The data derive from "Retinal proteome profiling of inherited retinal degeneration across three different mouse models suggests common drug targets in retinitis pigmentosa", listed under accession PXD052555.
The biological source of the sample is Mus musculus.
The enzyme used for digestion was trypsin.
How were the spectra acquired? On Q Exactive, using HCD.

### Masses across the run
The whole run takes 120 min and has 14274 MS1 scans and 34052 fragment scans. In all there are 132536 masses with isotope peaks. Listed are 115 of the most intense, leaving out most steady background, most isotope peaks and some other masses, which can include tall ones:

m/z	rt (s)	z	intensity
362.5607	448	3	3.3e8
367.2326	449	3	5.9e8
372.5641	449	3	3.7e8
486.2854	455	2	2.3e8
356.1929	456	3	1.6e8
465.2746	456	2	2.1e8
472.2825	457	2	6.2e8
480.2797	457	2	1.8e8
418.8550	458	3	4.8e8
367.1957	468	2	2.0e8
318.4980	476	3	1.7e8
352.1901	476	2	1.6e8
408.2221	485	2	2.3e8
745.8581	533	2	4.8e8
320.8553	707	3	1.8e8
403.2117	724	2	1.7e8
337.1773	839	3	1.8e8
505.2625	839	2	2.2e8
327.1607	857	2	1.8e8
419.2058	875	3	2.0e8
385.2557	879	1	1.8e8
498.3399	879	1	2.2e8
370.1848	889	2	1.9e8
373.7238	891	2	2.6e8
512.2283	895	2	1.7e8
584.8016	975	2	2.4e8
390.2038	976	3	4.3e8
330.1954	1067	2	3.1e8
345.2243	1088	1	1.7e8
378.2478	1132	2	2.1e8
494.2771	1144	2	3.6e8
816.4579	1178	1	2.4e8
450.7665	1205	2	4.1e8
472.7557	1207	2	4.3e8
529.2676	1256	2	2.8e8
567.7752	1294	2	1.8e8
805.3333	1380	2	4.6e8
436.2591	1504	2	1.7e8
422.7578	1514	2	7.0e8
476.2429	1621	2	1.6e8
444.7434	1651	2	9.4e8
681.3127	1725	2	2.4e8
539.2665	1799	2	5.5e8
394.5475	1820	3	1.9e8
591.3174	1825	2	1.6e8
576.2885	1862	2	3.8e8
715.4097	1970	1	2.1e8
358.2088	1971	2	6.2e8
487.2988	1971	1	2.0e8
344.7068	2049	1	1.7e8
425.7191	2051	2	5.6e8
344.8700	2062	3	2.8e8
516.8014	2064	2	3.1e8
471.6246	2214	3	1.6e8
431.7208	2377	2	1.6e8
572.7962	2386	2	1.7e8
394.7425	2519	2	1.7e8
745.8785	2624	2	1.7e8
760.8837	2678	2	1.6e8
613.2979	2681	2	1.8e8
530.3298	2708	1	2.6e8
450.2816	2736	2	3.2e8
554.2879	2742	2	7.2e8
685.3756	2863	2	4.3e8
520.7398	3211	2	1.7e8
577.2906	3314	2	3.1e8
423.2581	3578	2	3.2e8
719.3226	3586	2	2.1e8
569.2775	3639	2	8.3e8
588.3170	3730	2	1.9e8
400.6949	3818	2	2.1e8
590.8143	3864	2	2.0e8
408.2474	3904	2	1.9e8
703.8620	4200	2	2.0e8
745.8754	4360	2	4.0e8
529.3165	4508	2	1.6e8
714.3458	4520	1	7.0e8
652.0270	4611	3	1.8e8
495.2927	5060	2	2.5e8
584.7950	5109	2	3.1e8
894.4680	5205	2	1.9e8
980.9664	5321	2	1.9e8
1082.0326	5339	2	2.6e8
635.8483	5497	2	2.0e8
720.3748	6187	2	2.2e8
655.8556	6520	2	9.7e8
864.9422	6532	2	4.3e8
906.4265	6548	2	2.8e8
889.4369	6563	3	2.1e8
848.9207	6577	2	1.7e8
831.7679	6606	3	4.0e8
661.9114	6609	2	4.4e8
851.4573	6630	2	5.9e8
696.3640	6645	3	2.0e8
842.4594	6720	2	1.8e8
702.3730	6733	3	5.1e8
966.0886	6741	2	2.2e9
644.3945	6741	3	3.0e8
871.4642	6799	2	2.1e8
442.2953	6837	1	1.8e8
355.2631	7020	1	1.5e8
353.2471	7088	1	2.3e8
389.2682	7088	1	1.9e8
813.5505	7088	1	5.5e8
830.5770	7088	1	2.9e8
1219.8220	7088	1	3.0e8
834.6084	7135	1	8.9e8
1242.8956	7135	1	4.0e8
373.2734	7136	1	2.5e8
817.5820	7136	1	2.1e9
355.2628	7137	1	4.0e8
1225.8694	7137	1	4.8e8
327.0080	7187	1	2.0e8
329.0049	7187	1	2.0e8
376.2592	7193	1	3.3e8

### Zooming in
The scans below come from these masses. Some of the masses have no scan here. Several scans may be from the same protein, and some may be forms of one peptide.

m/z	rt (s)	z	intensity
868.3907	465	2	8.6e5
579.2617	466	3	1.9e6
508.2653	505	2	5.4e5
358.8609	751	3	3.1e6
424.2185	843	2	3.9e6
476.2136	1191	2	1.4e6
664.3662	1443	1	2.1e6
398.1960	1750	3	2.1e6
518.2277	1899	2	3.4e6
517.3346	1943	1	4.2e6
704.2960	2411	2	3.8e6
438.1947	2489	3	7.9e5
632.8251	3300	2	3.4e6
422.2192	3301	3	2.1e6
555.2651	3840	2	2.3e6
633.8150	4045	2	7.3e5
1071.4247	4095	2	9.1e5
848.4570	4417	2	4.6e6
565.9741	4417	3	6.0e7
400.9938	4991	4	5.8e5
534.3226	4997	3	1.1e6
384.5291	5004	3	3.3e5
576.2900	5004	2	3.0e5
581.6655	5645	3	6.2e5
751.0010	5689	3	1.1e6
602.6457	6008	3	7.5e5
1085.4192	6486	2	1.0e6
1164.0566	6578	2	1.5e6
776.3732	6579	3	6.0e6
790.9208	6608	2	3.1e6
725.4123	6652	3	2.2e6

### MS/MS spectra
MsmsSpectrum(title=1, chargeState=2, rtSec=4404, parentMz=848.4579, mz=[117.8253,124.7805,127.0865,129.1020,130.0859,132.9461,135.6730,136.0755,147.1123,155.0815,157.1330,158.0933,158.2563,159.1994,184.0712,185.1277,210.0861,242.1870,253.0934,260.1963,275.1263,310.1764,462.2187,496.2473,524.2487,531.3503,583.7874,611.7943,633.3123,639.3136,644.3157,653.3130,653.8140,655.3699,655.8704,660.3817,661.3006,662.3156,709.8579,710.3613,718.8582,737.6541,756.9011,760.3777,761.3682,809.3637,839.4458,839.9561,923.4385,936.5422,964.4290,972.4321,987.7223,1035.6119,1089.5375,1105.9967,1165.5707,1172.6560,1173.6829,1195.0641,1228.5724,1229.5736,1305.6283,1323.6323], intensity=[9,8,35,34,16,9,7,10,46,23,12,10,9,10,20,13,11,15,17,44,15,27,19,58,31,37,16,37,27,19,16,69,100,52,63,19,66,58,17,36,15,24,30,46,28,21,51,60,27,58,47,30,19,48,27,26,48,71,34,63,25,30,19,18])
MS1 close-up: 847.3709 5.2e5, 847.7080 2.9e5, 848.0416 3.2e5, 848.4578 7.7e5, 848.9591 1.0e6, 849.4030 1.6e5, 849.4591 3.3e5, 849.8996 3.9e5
Labelled peaks:
y(1)-H2O	129.1020
y(1)-NH3	130.0859
imm(Y)	136.0755
y(1)	147.1123
a(2)	157.1330
b(2)	185.1277
y(2)-H2O	242.1870
int DH	253.0934
y(2)	260.1963
int HH	275.1263
b(8) 2+	462.2187
a(5)	496.2473
b(5)	524.2487
y(5)	531.3503
b(11) 2+	611.7943
a(6)	633.3123
b(12)-H2O 2+	653.3130
b(12)-H2O 2+ iso1	653.8140
y(11) 2+	655.3699
y(11) 2+ iso1	655.8704
y(6)	660.3817
b(6)	661.3006
b(12) 2+	662.3156
b(13)-H2O 2+	709.8579
b(13) 2+	718.8582
b(7)	760.3777
parent-H2O 2+	839.4458
parent-NH3 2+	839.9561
b(8)	923.4385
y(8)	936.5422
y(9)	1035.6119
b(10)	1165.5707
y(10)	1172.6560
b(12)-H2O	1305.6283
b(12)	1323.6323
Proposed sequence: ALSDHHVYLEGTLLK [0.99]
Source protein: Fructose-bisphosphate aldolase A (Aldoa, P05064) (or a close relative)

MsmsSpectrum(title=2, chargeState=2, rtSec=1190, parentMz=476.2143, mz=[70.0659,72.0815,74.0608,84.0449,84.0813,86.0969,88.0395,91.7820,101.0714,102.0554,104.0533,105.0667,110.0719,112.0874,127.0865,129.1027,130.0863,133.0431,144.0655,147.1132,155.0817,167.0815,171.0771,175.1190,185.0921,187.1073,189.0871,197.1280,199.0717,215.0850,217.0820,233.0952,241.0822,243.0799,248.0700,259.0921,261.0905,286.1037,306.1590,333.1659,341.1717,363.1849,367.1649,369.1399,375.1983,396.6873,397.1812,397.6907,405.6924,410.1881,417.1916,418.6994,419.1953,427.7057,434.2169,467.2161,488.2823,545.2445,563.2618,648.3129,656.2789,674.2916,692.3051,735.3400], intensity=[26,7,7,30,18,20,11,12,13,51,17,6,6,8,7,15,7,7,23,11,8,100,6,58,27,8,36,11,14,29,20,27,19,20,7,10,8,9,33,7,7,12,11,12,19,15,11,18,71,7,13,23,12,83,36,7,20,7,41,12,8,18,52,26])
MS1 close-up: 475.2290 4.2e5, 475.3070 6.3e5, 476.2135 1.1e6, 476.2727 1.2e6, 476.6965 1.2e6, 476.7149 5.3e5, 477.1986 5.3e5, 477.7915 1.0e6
Labelled peaks:
imm(T)	74.0608
imm(E-H2O)	84.0449
imm(L/I)	86.0969
a(1)	88.0395
imm(E)	102.0554
imm(R-NH3)	112.0874
imm(C(cam))	133.0431
y(1)	175.1190
a(2)	189.0871
b(2)-H2O	199.0717
b(2)	217.0820
b(3)-H2O	286.1037
y(3)	375.1983
y(7)-NH3 2+	410.1881
y(7) 2+	418.6994
y(4)	488.2823
y(5)	648.3129
y(6)	735.3400
Proposed sequence: DTSC[Carbamidomethyl]LAER [0.99]
Source protein: Protein canopy homolog 3 (Cnpy3, Q9DAU1)

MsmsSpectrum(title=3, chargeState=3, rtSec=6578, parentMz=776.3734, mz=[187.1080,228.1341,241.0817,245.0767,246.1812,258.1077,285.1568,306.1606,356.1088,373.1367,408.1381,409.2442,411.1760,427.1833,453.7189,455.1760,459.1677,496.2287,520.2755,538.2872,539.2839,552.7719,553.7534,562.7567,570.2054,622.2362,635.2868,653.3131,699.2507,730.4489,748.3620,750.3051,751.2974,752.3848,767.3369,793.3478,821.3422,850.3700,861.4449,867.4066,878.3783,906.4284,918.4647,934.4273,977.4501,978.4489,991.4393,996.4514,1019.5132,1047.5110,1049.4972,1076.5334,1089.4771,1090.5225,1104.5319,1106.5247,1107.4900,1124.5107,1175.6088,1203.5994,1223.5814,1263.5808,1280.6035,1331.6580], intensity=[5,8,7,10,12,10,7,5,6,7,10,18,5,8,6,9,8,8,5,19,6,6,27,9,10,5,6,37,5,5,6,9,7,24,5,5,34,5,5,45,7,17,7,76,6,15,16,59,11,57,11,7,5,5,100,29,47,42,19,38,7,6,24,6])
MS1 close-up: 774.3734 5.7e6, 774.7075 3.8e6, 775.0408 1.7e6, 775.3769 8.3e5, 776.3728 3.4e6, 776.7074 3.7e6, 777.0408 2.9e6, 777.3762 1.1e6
Labelled peaks:
int VQ	228.1341
int ED	245.0767
y(2)	246.1812
int QE	258.1077
int GVQ	285.1568
int QED	373.1367
int DEY	408.1381
y(3)	409.2442
b(7) 2+	411.1760
y(4)-H2O	520.2755
y(4)	538.2872
b(10) 2+	552.7719
y(9)-H2O 2+	553.7534
y(9) 2+	562.7567
y(5)	653.3131
b(6)	750.3051
y(6)	752.3848
a(7)	793.3478
b(7)	821.3422
y(7)	867.4066
a(8)	906.4284
b(8)	934.4273
y(8)-H2O	978.4489
y(8)	996.4514
a(9)	1019.5132
b(9)	1047.5110
a(10)	1076.5334
b(10)	1104.5319
y(9)-NH3	1107.4900
y(9)	1124.5107
a(11)	1175.6088
b(11)	1203.5994
y(10)	1223.5814
y(11)-NH3	1263.5808
y(11)	1280.6035
b(12)	1331.6580
Proposed sequence: ADYDREALLGVQEDVDEYVK [0.99]
Source protein: Reticulocalbin-2 (Rcn2, Q8BP92)

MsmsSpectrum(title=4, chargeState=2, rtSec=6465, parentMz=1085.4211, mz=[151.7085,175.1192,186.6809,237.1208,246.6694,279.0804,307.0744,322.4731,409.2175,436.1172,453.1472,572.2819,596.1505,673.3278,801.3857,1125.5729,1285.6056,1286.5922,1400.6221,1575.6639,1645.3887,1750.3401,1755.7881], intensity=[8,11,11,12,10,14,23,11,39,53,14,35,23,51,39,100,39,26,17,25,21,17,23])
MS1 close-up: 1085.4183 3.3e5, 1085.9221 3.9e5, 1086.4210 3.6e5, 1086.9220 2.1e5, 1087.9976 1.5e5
Labelled peaks:
y(1)	175.1192
a(2)	279.0804
b(2)	307.0744
y(3)	409.2175
b(3)	436.1172
y(4)	572.2819
b(4)	596.1505
y(5)	673.3278
y(6)	801.3857
y(9)	1125.5729
y(10)	1285.6056
y(11)	1400.6221
Proposed sequence: C[Pyro-carbamidomethyl]YEC[Carbamidomethyl]SSDC[Carbamidomethyl]PNLQTYFSR [0.75]; else none of these [0.25]
Source protein: Gamma-crystallin B (Crygb, P04344) (or a close relative), if the peptide is right

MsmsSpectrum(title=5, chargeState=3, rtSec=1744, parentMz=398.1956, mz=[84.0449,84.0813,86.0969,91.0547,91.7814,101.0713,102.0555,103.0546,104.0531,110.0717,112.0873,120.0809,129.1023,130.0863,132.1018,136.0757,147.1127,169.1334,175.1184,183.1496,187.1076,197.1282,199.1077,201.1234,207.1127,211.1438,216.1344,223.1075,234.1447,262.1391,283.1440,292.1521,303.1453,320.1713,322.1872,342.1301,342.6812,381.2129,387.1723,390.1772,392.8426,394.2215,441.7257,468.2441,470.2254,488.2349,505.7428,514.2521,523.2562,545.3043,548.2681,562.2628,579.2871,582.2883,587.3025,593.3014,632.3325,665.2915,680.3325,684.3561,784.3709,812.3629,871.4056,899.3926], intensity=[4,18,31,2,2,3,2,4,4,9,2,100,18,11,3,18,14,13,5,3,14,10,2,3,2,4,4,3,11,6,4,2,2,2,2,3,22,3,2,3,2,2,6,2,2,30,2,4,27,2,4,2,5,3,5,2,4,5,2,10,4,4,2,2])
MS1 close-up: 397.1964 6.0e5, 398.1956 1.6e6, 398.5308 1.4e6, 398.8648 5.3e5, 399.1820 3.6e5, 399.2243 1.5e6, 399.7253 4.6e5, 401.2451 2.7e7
Labelled peaks:
imm(K-NH3)	84.0813
imm(R-NH3)	112.0873
imm(F)	120.0809
y(1)-H2O	129.1023
y(1)-NH3	130.0863
imm(Y)	136.0757
y(1)	147.1127
y(2)-H2O	216.1344
y(2)	234.1447
a(2)	283.1440
int YR	320.1713
y(3)	381.2129
y(9) 2+	441.7257
y(4)	468.2441
y(10)-H2O 2+	514.2521
y(10) 2+	523.2562
y(6)	582.2883
a(8)	784.3709
b(8)	812.3629
Proposed sequence: FYRGSGGSFSK [0.99]
Source protein: Secretory carrier-associated membrane protein 5 (Scamp5, Q9JKD3)

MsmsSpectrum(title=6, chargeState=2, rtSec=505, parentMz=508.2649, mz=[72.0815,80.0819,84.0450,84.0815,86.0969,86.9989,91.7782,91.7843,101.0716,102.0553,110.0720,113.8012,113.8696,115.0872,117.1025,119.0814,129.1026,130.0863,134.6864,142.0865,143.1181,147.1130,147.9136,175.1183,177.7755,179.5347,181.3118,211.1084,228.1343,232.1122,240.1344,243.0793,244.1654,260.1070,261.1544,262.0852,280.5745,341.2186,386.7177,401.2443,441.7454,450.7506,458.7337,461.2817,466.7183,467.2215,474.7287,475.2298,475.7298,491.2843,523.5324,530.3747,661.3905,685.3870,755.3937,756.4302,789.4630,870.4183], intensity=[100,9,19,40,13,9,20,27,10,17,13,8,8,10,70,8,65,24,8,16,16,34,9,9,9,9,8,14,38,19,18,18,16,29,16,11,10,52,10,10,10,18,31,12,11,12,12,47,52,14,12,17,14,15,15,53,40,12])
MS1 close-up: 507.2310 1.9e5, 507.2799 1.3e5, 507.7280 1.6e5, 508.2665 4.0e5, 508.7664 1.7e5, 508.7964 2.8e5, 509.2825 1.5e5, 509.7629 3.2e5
Labelled peaks:
imm(V)	72.0815
imm(E-H2O)	84.0450
imm(K-NH3)	84.0815
imm(E)	102.0553
y(1)-H2O	129.1026
y(1)-NH3	130.0863
y(1)	147.1130
a(2)	232.1122
y(2)	244.1654
b(2)	260.1070
y(3)	341.2186
y(8) 2+	458.7337
y(6)	685.3870
y(7)	756.4302
Proposed sequence: VC[Carbamidomethyl]ASEKPPK [0.99]
Source protein: Ubiquitin carboxyl-terminal hydrolase 5 (Usp5, P56399)

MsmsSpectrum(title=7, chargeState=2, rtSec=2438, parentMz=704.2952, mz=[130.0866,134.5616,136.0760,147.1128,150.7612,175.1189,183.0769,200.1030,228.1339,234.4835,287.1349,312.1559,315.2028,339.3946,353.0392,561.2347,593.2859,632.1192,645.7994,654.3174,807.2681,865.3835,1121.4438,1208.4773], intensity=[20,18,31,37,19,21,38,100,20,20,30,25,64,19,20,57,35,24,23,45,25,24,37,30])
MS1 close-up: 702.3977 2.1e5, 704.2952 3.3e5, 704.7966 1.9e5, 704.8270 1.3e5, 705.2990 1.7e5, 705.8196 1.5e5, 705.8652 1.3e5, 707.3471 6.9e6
Labelled peaks:
y(1)-NH3	130.0866
y(1)	147.1128
b(2)-NH3	183.0769
b(2)	200.1030
b(3)	287.1349
y(3)	315.2028
y(10) 2+	561.2347
Proposed sequence: AQSPC[Carbamidomethyl]FGDDDPAK [0.90]
Source protein: Secernin-1 (Scrn1, Q9CZC8)

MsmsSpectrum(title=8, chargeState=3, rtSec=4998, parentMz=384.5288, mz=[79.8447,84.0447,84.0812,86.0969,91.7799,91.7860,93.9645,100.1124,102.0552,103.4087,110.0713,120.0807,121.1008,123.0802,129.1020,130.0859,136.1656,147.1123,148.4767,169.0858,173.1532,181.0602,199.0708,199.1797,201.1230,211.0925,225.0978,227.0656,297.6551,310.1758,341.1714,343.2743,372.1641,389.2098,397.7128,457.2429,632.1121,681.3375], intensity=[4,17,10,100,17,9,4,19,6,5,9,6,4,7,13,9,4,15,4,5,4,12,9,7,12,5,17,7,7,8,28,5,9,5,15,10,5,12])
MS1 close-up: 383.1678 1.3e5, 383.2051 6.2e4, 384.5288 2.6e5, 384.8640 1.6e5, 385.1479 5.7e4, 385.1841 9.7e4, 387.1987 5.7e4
Labelled peaks:
imm(E-H2O)	84.0447
imm(K-NH3)	84.0812
imm(L/I)	86.0969
a(1)	102.0552
imm(H)	110.0713
imm(F)	120.0807
y(1)-H2O	129.1020
y(1)-NH3	130.0859
y(1)	147.1123
int LS	201.1230
int SH	225.0978
b(2)-H2O	227.0656
y(4) 2+	297.6551
y(2)	310.1758
y(5) 2+	341.1714
int SHF	372.1641
y(6) 2+	397.7128
y(3)	457.2429
y(5)	681.3375
Proposed sequence: EDLLSHFYK [0.99]
Source protein: Acyl-CoA:lysophosphatidylglycerol acyltransferase 1 (Lpgat1, Q91YX5)

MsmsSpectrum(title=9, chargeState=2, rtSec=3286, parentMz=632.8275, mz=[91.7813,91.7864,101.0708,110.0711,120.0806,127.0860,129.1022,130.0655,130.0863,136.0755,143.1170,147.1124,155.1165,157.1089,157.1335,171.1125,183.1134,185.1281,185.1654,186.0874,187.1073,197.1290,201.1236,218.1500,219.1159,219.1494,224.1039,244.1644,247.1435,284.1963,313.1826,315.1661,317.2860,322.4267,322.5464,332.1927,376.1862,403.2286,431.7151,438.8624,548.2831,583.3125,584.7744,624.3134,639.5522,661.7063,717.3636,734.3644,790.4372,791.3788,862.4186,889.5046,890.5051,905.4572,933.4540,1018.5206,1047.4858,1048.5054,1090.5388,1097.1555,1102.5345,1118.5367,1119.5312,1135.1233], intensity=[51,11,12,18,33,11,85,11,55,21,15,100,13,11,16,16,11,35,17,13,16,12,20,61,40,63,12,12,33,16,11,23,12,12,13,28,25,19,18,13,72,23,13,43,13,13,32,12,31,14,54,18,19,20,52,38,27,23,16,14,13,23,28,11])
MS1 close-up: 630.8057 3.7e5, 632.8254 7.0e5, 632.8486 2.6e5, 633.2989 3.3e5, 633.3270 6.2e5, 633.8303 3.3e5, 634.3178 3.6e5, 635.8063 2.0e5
Labelled peaks:
y(1)-H2O	129.1022
y(1)-NH3	130.0863
imm(Y)	136.0755
y(1)	147.1124
int AN	186.0874
y(2)-NH3	201.1236
y(2)	218.1500
y(3)-NH3	315.1661
y(3)	332.1927
y(4)	403.2286
b(7) 2+	431.7151
b(4)	548.2831
parent-NH3 2+	624.3134
y(7)	717.3636
b(5)	734.3644
b(6)	791.3788
b(7)	862.4186
a(8)	905.4572
b(8)	933.4540
b(9)	1047.4858
y(10)-H2O	1090.5388
b(10)	1118.5367
b(10) iso1	1119.5312
Proposed sequence: RYLDWGAANAK [0.99]
Source protein: Gamma-crystallin B (Crygb, P04344)

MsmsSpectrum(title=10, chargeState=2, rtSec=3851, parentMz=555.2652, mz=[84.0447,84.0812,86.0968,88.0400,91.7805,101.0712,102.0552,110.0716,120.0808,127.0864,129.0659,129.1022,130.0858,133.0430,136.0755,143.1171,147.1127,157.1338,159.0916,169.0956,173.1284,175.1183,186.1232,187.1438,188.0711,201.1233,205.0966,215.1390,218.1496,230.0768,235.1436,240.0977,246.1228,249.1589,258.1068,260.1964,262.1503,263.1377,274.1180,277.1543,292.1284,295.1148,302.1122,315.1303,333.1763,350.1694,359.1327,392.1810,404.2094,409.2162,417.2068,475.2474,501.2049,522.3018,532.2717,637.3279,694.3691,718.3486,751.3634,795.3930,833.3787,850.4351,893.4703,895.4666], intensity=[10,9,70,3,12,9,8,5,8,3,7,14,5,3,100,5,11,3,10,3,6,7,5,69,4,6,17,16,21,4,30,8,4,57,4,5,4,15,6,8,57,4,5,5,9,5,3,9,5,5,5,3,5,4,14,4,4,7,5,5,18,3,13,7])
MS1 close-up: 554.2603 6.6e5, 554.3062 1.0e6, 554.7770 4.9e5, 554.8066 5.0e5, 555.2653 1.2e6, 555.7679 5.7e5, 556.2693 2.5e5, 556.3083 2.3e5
Labelled peaks:
imm(K-NH3)	84.0812
imm(L/I)	86.0968
imm(D)	88.0400
int GA-CO	101.0712
int GA	129.0659
y(1)-H2O	129.1022
y(1)-NH3	130.0858
imm(Y)	136.0755
y(1)	147.1127
imm(W)	159.0916
y(2)-NH3	201.1233
y(2)	218.1496
a(2)	249.1589
int AAN[Deamidated]	258.1068
int DW-CO	274.1180
b(2)	277.1543
int DW	302.1122
int GAAN[Deamidated]	315.1303
y(3)	333.1763
int DWG	359.1327
b(3)	392.1810
y(4)	404.2094
y(5)	475.2474
y(6)	532.2717
y(7)	718.3486
y(8)	833.3787
Proposed sequence: YLDWGAAN[Deamidated]AK [0.99]
Source protein: Gamma-crystallin B (Crygb, P04344)

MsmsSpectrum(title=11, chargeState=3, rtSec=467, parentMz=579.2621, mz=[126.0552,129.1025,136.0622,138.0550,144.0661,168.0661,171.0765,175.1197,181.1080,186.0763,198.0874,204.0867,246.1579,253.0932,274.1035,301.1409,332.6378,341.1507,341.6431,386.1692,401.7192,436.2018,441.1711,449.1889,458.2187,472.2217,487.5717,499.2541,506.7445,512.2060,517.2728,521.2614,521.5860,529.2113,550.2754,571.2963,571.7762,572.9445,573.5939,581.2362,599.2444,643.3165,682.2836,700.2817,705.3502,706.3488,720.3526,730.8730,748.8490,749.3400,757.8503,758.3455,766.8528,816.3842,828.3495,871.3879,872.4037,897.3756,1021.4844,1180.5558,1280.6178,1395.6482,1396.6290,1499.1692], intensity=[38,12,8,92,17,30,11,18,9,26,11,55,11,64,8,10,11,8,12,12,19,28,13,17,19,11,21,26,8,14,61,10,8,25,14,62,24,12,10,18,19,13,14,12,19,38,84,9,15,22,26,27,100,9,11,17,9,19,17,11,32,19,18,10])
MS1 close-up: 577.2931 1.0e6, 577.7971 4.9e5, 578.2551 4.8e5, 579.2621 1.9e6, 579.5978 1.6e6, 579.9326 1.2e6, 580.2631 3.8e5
Labelled peaks:
oxonium HexNAc fragment	138.0550
oxonium HexNAc fragment	144.0661
oxonium HexNAc-2H2O	168.0661
y(1)	175.1197
oxonium HexNAc-H2O	186.0763
oxonium HexNAc	204.0867
b(2)	253.0932
b(7)-H2O 2+	341.6431
b(4)	441.1711
b(9)-H2O 2+	449.1889
y(5)-H2O	499.2541
b(5)	512.2060
y(5)	517.2728
b(6)-H2O	581.2362
b(6)	599.2444
b(7)-H2O	682.2836
b(7)	700.2817
y(7)	705.3502
Y0 2+	766.8528
y(8)-NH3	816.3842
b(8)	828.3495
b(9)-H2O	897.3756
y(10)	1021.4844
y(13)	1280.6178
y(14)	1395.6482
Proposed sequence: HDTSASTQSTPASSR with O-linked sugar of composition HexNAc1 (+203.079 Da) (unlocalised) [0.90]
Source protein: Spectrin beta chain, non-erythrocytic 1 (Sptbn1, Q62261)

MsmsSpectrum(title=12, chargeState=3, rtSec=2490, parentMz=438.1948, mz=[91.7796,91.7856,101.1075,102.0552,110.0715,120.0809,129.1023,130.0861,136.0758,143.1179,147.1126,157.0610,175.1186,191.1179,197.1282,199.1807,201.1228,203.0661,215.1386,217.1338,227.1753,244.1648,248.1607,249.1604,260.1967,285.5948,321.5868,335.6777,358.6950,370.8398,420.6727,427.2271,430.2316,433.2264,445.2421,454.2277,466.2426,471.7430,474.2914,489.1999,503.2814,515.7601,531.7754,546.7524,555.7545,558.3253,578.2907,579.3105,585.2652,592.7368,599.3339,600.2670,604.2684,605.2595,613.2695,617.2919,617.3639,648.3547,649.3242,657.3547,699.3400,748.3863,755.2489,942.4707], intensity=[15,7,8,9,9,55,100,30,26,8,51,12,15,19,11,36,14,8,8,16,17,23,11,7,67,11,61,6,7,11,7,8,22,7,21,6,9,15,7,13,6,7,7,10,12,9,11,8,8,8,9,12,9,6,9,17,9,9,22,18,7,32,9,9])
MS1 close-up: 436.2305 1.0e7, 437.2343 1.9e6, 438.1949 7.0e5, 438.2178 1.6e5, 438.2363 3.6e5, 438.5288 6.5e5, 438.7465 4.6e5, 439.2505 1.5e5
Labelled peaks:
imm(K)	101.1075
y(1)-H2O	129.1023
y(1)-NH3	130.0861
y(1)	147.1126
b(2)	203.0661
y(2)	244.1648
y(11) 3+	370.8398
y(5)-H2O	427.2271
y(5)	445.2421
b(5)	489.1999
y(11)-H2O 2+	546.7524
y(11) 2+	555.7545
y(6)	558.3253
y(12)-H2O 2+	604.2684
y(12) 2+	613.2695
b(7)	755.2489
Proposed sequence: SDANTDLIGGSPK with a calcium ion in place of two protons (+37.947 Da); the site is not settled [0.90]
Source protein: Monocarboxylate transporter 1 (Slc16a1, P53986)

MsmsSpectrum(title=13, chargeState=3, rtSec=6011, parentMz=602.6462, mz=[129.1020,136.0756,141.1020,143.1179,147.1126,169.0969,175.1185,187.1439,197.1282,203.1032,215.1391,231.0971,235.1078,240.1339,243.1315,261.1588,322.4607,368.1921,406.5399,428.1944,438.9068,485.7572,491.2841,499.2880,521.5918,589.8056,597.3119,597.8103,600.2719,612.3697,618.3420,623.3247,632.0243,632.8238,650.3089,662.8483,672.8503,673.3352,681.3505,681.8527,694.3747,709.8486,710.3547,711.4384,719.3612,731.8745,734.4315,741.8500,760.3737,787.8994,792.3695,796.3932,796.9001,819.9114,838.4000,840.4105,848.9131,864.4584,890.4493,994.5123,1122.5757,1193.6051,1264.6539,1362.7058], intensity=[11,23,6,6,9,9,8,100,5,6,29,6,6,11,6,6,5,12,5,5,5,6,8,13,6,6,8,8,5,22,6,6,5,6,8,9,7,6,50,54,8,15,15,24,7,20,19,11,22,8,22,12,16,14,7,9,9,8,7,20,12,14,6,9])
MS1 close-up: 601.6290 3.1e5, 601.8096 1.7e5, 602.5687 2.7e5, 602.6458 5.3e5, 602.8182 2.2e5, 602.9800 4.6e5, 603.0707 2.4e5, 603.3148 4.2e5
Labelled peaks:
y(1)-H2O	129.1020
y(1)	147.1126
a(2)	187.1439
b(2)-H2O	197.1282
b(2)	215.1391
int PAA	240.1339
int PAAQ	368.1921
y(10) 2+	597.3119
y(10) 2+ iso1	597.8103
y(11) 2+	632.8238
y(12)-NH3 2+	672.8503
y(12) 2+	681.3505
y(12) 2+ iso1	681.8527
y(13) 2+	731.8745
y(6)	734.4315
y(14) 2+	796.3932
y(14) 2+ iso1	796.9001
y(8)	994.5123
y(9)	1122.5757
y(10)	1193.6051
y(11)	1264.6539
Proposed sequence: TLETPAAQMEGFLNRK [0.99]
Source protein: Spectrin beta chain, non-erythrocytic 1 (Sptbn1, Q62261)

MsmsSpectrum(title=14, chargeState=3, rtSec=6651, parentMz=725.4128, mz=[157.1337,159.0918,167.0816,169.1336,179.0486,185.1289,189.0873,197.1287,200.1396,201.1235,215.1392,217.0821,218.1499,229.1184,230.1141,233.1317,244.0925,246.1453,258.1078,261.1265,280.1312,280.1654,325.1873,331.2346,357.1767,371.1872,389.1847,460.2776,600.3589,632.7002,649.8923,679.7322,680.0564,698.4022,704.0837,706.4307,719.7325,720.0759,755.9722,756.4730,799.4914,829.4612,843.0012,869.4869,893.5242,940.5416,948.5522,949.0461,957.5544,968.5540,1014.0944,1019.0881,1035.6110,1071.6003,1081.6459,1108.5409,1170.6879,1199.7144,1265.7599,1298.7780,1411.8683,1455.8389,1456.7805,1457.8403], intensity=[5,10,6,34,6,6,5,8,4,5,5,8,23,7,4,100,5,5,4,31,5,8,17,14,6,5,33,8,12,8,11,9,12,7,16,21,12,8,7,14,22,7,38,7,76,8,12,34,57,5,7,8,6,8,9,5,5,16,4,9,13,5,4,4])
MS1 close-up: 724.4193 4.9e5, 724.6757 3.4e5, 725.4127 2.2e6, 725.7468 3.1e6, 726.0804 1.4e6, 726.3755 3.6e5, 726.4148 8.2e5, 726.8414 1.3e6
Labelled peaks:
int IA-CO	157.1337
int IA	185.1289
int TS	189.0873
b(2)-CH4SO	197.1287
y(2)-H2O	200.1396
y(2)-NH3	201.1235
y(2)	218.1499
int VE	229.1184
int QT	230.1141
a(2)	233.1317
b(2)	261.1265
b(3)-CH4SO	325.1873
y(3)	331.2346
b(3)	389.1847
y(4)	460.2776
y(12) 2+	600.3589
y(13) 2+	649.8923
parent-CH4SO 3+	704.0837
y(14) 2+	706.4307
parent-NH3 3+	719.7325
y(15) 2+	755.9722
y(16) 2+	799.4914
y(17) 2+	843.0012
y(18) 2+	893.5242
y(19)-H2O 2+	948.5522
y(19)-NH3 2+	949.0461
y(19) 2+	957.5544
y(20) 2+	1014.0944
y(12)	1199.7144
y(13)	1298.7780
y(14)	1411.8683
Proposed sequence: M[Oxidation]LQTSSVLVSGLRGLGVEIAK [0.99]
Source protein: Ubiquitin-like modifier-activating enzyme 1 (Uba1, Q02053)

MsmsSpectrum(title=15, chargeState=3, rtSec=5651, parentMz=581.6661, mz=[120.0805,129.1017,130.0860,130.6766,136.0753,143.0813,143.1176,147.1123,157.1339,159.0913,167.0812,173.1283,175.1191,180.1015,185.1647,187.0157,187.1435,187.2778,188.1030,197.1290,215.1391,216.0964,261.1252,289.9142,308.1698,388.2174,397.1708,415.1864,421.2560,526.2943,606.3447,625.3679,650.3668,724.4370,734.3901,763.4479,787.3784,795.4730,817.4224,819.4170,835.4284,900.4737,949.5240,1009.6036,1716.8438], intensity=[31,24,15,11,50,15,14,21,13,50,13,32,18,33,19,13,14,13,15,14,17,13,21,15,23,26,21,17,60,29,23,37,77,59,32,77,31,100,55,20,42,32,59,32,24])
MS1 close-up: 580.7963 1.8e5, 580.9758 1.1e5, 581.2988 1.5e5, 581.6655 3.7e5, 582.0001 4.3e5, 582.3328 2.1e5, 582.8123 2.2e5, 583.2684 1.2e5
Labelled peaks:
y(1)-H2O	129.1017
y(1)-NH3	130.0860
y(1)	147.1123
b(3)	308.1698
b(4)	421.2560
y(4)	526.2943
y(5)	625.3679
y(6)	724.4370
b(7)	734.3901
y(7)	795.4730
b(8)-H2O	817.4224
b(8)	835.4284
y(9)	1009.6036
Proposed sequence: HGLLPSETIAVVEHIK [0.99]
Source protein: Pyridoxal phosphate homeostasis protein (Plpbp, Q9Z2Y8)

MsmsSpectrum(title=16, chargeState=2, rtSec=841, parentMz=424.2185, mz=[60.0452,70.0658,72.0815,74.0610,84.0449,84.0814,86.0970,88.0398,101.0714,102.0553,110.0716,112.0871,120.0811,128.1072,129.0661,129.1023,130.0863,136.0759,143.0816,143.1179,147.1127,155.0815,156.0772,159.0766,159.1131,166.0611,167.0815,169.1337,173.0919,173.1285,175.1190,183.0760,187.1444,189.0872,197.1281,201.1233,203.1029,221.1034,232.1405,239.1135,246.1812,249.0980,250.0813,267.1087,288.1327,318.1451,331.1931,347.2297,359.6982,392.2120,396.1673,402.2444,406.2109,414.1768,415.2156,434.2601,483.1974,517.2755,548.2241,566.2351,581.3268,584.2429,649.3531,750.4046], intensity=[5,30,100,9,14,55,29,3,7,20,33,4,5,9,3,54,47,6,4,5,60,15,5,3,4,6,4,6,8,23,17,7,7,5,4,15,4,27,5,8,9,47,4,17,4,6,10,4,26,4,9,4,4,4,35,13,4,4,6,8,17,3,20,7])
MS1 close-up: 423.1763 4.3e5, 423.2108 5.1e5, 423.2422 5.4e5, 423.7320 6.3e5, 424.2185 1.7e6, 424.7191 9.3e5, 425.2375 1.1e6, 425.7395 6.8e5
Labelled peaks:
imm(S)	60.0452
imm(V)	72.0815
imm(T)	74.0610
imm(E-H2O)	84.0449
imm(K-NH3)	84.0814
a(1)	102.0553
imm(H)	110.0716
imm(F)	120.0811
y(1)-H2O	129.1023
y(1)-NH3	130.0863
y(1)	147.1127
int TV-CO	173.1285
int ST	189.0872
int TV	201.1233
a(2)	239.1135
y(2)	246.1812
b(2)-H2O	249.0980
b(2)	267.1087
y(3)	347.2297
y(6) 2+	359.6982
b(3)-H2O	396.1673
b(3)	414.1768
parent-H2O 2+	415.2156
y(4)	434.2601
b(4)-H2O	483.1974
y(5)	581.3268
b(5)-H2O	584.2429
Proposed sequence: EHFSTVK [0.99]
Source protein: Translin (Tsn, Q62348)

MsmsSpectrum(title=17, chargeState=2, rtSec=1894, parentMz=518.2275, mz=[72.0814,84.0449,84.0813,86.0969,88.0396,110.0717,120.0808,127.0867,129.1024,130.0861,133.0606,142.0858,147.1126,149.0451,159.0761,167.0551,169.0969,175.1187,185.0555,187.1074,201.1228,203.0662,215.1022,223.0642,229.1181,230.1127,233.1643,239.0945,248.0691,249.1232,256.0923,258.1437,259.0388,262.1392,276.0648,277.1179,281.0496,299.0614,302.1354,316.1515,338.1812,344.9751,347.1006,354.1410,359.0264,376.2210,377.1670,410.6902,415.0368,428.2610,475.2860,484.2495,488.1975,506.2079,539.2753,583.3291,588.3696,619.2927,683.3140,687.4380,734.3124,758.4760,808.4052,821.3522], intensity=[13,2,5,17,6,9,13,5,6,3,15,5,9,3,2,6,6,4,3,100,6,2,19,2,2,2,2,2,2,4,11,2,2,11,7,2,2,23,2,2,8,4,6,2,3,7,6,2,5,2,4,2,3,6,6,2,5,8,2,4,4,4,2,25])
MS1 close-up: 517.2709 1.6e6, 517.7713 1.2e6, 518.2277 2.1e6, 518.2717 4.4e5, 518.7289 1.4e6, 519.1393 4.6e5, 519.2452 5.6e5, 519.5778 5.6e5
Labelled peaks:
imm(V)	72.0814
imm(E-H2O)	84.0449
imm(K-NH3)	84.0813
imm(L/I)	86.0969
a(1)	88.0396
y(1)-H2O	129.1024
y(1)-NH3	130.0861
y(1)	147.1126
int SD-H2O	185.0555
a(2)	187.1074
int DI-CO	201.1228
int SD	203.0662
b(2)	215.1022
int DI	229.1181
y(2)	262.1392
b(3)	302.1354
int SDI	316.1515
y(3)	377.1670
y(4)-H2O	488.1975
y(4)	506.2079
y(5)	619.2927
y(6)	734.3124
y(7)	821.3522
Proposed sequence: DVSDIEDDK [0.99]
Source protein: Hexokinase-2 (Hk2, O08528)
Probably mixed in: DC[Carbamidomethyl]AVIVTQK/2 at m/z 517.27, with b(2) 276.0648, b(3) 347.1006, y(3) 376.2210, y(4) 475.2860, y(5) 588.3696, y(6) 687.4380, y(7) 758.4760

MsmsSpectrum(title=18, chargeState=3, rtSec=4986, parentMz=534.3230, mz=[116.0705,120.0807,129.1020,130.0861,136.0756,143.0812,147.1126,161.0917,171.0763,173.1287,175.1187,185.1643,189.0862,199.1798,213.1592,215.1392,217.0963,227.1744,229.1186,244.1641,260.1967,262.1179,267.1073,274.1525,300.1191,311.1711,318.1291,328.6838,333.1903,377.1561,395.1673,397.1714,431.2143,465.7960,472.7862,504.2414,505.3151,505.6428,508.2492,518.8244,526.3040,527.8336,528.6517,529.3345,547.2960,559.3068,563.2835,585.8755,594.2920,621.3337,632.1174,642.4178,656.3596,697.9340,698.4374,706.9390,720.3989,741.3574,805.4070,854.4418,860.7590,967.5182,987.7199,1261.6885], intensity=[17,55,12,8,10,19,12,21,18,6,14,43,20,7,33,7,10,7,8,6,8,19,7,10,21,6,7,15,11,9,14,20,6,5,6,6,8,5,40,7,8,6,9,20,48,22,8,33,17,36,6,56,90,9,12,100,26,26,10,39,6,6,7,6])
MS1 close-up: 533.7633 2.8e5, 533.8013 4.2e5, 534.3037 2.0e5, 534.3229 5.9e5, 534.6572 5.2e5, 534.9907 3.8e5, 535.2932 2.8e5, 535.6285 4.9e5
Labelled peaks:
imm(F)	120.0807
a(2)	161.0917
b(2)-H2O	171.0763
y(1)	175.1187
b(2)	189.0862
int LL-CO	199.1798
int LL	227.1744
y(4) 2+	274.1525
b(3)-H2O	300.1191
b(3)	318.1291
b(4)	431.2143
b(9)-H2O 2+	518.8244
b(9) 2+	527.8336
parent-NH3 3+	528.6517
y(8) 2+	529.3345
y(4)	547.2960
y(9) 2+	585.8755
y(10) 2+	642.4178
y(11)-H2O 2+	697.9340
y(11)-H2O 2+ iso1	698.4374
y(11) 2+	706.9390
Proposed sequence: STELLIRKLPFQR [0.99]
Source protein: Histone H3.3 (H3-3a, P84244) (or a close relative)
Probably mixed in: HEQILVLDPPSDLK/3 at m/z 535.29, with y(1) 147.1126, y(2) 260.1967, b(2) 267.1073, b(3) 395.1673, b(4) 508.2492, y(5) 559.3068, b(5) 621.3337, y(6) 656.3596, b(6) 720.3989

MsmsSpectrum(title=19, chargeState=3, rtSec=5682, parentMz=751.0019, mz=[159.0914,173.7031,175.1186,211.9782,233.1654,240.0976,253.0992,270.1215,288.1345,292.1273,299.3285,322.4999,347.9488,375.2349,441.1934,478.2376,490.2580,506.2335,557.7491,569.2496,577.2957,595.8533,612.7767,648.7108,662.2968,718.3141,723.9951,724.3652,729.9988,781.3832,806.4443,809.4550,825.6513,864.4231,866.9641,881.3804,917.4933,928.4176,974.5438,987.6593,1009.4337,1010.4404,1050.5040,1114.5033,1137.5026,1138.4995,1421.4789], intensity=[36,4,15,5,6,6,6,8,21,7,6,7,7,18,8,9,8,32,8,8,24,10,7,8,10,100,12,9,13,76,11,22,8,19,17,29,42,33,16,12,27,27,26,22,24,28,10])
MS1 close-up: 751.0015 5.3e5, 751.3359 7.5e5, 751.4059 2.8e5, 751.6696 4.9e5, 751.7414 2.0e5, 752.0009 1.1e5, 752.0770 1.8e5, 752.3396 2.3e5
Labelled peaks:
imm(W)	159.0914
y(1)	175.1186
int YQ	292.1273
y(3)	375.2349
b(7) 2+	441.1934
a(4)	478.2376
y(4)	490.2580
b(4)	506.2335
y(9) 2+	557.7491
b(9) 2+	569.2496
y(5)	577.2957
y(10)-H2O 2+	612.7767
b(10) 2+	662.2968
b(6)	718.3141
y(6)	724.3652
y(7)	781.3832
y(8)-CH4SO	864.4231
b(7)	881.3804
y(8)	928.4176
b(8)	1009.4337
y(16)-H2O 2+	1010.4404
y(9)-CH4SO	1050.5040
y(9)	1114.5033
b(9)	1137.5026
b(9) iso1	1138.4995
Proposed sequence: RGEYPDYQQWM[Oxidation]GFSDSIR [0.99]
Source protein: Gamma-crystallin B (Crygb, P04344) (or a close relative)

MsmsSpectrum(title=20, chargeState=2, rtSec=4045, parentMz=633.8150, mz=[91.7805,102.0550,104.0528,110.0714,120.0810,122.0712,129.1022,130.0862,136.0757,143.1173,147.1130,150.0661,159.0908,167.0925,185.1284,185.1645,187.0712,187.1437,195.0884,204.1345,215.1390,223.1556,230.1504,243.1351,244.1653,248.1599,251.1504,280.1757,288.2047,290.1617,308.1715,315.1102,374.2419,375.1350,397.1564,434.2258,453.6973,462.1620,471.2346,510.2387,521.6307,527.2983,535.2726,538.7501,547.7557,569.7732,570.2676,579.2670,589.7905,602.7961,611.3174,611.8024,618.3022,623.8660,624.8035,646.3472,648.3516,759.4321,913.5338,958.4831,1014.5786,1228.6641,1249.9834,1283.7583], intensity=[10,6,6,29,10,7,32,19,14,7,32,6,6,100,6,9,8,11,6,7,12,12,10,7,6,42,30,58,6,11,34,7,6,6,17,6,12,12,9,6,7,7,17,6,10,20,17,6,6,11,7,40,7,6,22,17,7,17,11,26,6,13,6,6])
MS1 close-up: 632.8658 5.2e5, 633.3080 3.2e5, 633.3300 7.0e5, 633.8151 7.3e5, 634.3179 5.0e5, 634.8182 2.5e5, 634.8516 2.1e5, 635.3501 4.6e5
Labelled peaks: none made
Proposed sequence: no reliable match

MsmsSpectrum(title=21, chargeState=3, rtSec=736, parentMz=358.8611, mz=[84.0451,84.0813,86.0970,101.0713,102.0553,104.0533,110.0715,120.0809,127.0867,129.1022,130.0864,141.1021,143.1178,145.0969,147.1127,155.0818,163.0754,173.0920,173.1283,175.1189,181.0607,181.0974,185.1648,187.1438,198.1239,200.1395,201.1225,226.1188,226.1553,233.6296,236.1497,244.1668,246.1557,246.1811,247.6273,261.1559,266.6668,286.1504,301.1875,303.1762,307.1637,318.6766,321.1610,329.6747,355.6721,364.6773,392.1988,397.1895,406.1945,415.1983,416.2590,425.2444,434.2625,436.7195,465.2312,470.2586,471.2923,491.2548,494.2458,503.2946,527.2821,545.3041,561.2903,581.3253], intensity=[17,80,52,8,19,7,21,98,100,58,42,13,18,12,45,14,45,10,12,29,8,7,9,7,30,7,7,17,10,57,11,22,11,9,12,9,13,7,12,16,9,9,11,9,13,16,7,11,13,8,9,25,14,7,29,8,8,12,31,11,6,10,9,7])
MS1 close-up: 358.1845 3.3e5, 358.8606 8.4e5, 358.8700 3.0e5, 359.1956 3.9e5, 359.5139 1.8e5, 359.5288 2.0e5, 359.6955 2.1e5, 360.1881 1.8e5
Relative to scan 16, the neutral mass is about 227.14 Da heavier. The peaks in common include scan 16's y(1), y(2), y(4) and y(5). Shifted by that mass: that scan's b(2) to 494.2458 (b(4) here).
Labelled peaks:
imm(E-H2O)	84.0451
imm(K-NH3)	84.0813
imm(E)	102.0553
imm(H)	110.0715
imm(F)	120.0809
y(1)-H2O	129.1022
y(1)-NH3	130.0864
y(1)	147.1127
y(2)	246.1811
b(4) 2+	247.6273
b(5) 2+	321.1610
b(6)-H2O 2+	355.6721
b(6) 2+	364.6773
b(7)-H2O 2+	406.1945
b(7) 2+	415.1983
y(4)	434.2625
b(4)	494.2458
y(5)	581.3253
Proposed sequence: AREHFSTVK [0.99]
Source protein: Translin (Tsn, Q62348)

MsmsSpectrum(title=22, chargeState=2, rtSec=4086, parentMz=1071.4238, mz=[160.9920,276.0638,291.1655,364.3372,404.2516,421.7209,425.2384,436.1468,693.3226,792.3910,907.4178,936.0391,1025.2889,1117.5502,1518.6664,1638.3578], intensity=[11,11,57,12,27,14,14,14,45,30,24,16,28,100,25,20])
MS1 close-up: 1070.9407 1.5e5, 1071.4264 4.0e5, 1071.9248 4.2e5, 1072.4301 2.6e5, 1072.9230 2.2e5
Labelled peaks:
int DC[Carbamidomethyl]	276.0638
y(3)	291.1655
y(4)	404.2516
int PIDV	425.2384
y(6)	693.3226
y(7)	792.3910
y(8)	907.4178
b(9)	1025.2889
y(10)	1117.5502
y(14)	1518.6664
Proposed sequence: STDC[Carbamidomethyl]C[Carbamidomethyl]GDNDPIDVC[Carbamidomethyl]EIGSK [0.90]
Source protein: Inorganic pyrophosphatase 2, mitochondrial (Ppa2, Q91VM9)

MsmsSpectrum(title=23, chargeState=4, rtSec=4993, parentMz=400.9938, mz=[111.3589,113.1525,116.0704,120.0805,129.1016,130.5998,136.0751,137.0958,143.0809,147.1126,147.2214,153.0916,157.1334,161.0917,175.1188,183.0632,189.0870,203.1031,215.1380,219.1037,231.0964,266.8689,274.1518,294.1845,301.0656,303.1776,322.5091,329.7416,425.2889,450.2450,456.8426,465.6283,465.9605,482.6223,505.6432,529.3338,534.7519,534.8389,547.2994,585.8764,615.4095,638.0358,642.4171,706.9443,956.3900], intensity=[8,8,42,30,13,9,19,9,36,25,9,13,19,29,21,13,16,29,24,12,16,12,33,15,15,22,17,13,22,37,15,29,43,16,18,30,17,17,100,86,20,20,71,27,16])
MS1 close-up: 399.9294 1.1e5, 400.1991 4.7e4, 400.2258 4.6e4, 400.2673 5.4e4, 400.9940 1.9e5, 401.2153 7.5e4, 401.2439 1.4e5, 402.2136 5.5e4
The same neutral mass as scan 18, at another charge and at about the same time. Recurring here: scan 18's b(2), y(1), y(4), y(4) 2+, y(8) 2+, y(9) 2+, y(10) 2+ and y(11) 2+.
Labelled peaks:
imm(F)	120.0805
a(2)	161.0917
y(1)	175.1188
b(2)	189.0870
int TE-CO	203.1031
int TE	231.0964
y(4) 2+	274.1518
y(2)	303.1776
y(3)	450.2450
y(8) 2+	529.3338
y(4)	547.2994
y(9) 2+	585.8764
y(10) 2+	642.4171
y(11) 2+	706.9443
Proposed sequence: STELLIRKLPFQR [0.99]
Source protein: Histone H3.3 (H3-3a, P84244) (or a close relative)

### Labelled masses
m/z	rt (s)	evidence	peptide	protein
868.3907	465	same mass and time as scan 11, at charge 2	HDTSASTQSTPASSR with O-linked sugar of composition HexNAc1 (+203.079 Da) (unlocalised)	Sptbn1
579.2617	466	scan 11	HDTSASTQSTPASSR plus O-linked sugar of composition HexNAc1 (+203.079 Da), site not determined	Sptbn1
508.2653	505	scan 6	VC[Carbamidomethyl]ASEKPPK	Usp5
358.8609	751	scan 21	AREHFSTVK	Tsn
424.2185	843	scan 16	EHFSTVK	Tsn
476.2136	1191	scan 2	DTSC[Carbamidomethyl]LAER	Cnpy3
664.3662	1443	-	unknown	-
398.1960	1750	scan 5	FYRGSGGSFSK	Scamp5
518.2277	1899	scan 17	DVSDIEDDK	Hk2
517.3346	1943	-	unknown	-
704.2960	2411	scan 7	AQSPC[Carbamidomethyl]FGDDDPAK	Scrn1
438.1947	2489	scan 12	SDANTDLIGGSPK with a calcium ion in place of two protons (+37.947 Da); the site is not settled	Slc16a1
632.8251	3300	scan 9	RYLDWGAANAK	Crygb
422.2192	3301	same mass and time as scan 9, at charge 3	RYLDWGAANAK	Crygb
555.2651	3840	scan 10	YLDWGAAN[Deamidated]AK	Crygb
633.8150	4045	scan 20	unknown	-
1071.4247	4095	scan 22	STDC[Carbamidomethyl]C[Carbamidomethyl]GDNDPIDVC[Carbamidomethyl]EIGSK	Ppa2
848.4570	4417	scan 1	ALSDHHVYLEGTLLK	Aldoa (or a close relative)
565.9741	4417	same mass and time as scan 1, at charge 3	ALSDHHVYLEGTLLK	Aldoa (or a close relative)
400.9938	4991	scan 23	STELLIRKLPFQR	H3-3a (or a close relative)
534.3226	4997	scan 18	STELLIRKLPFQR	H3-3a (or a close relative)
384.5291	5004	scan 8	EDLLSHFYK	Lpgat1
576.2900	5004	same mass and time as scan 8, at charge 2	EDLLSHFYK	Lpgat1
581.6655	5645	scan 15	HGLLPSETIAVVEHIK	Plpbp
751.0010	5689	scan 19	RGEYPDYQQWM[Oxidation]GFSDSIR	Crygb (or a close relative)
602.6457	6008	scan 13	TLETPAAQMEGFLNRK	Sptbn1
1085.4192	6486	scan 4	C[Pyro-carbamidomethyl]YEC[Carbamidomethyl]SSDC[Carbamidomethyl]PNLQTYFSR (uncertain)	Crygb (or a close relative), if the peptide is right
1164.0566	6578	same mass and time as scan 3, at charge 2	ADYDREALLGVQEDVDEYVK	Rcn2
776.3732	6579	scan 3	ADYDREALLGVQEDVDEYVK	Rcn2
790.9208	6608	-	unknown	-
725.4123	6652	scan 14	M[Oxidation]LQTSSVLVSGLRGLGVEIAK	Uba1

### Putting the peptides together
- Scans 9, 10 and 19: 3 peptides of Gamma-crystallin B (Crygb, P04344). These scans cover residues 60-77 and 154-164 of its 175 residues. 1 of the peptides could also come from a close relative. Scan 4 may belong here too.
- Scans 11 and 13: 2 peptides of Spectrin beta chain, non-erythrocytic 1 (Sptbn1, Q62261). These scans cover residues 2191-2206 and 2310-2324 of its 2363 residues.
- Scans 16 and 21: 2 peptides of Translin (Tsn, Q62348). These scans cover residues 61-69 of its 228 residues.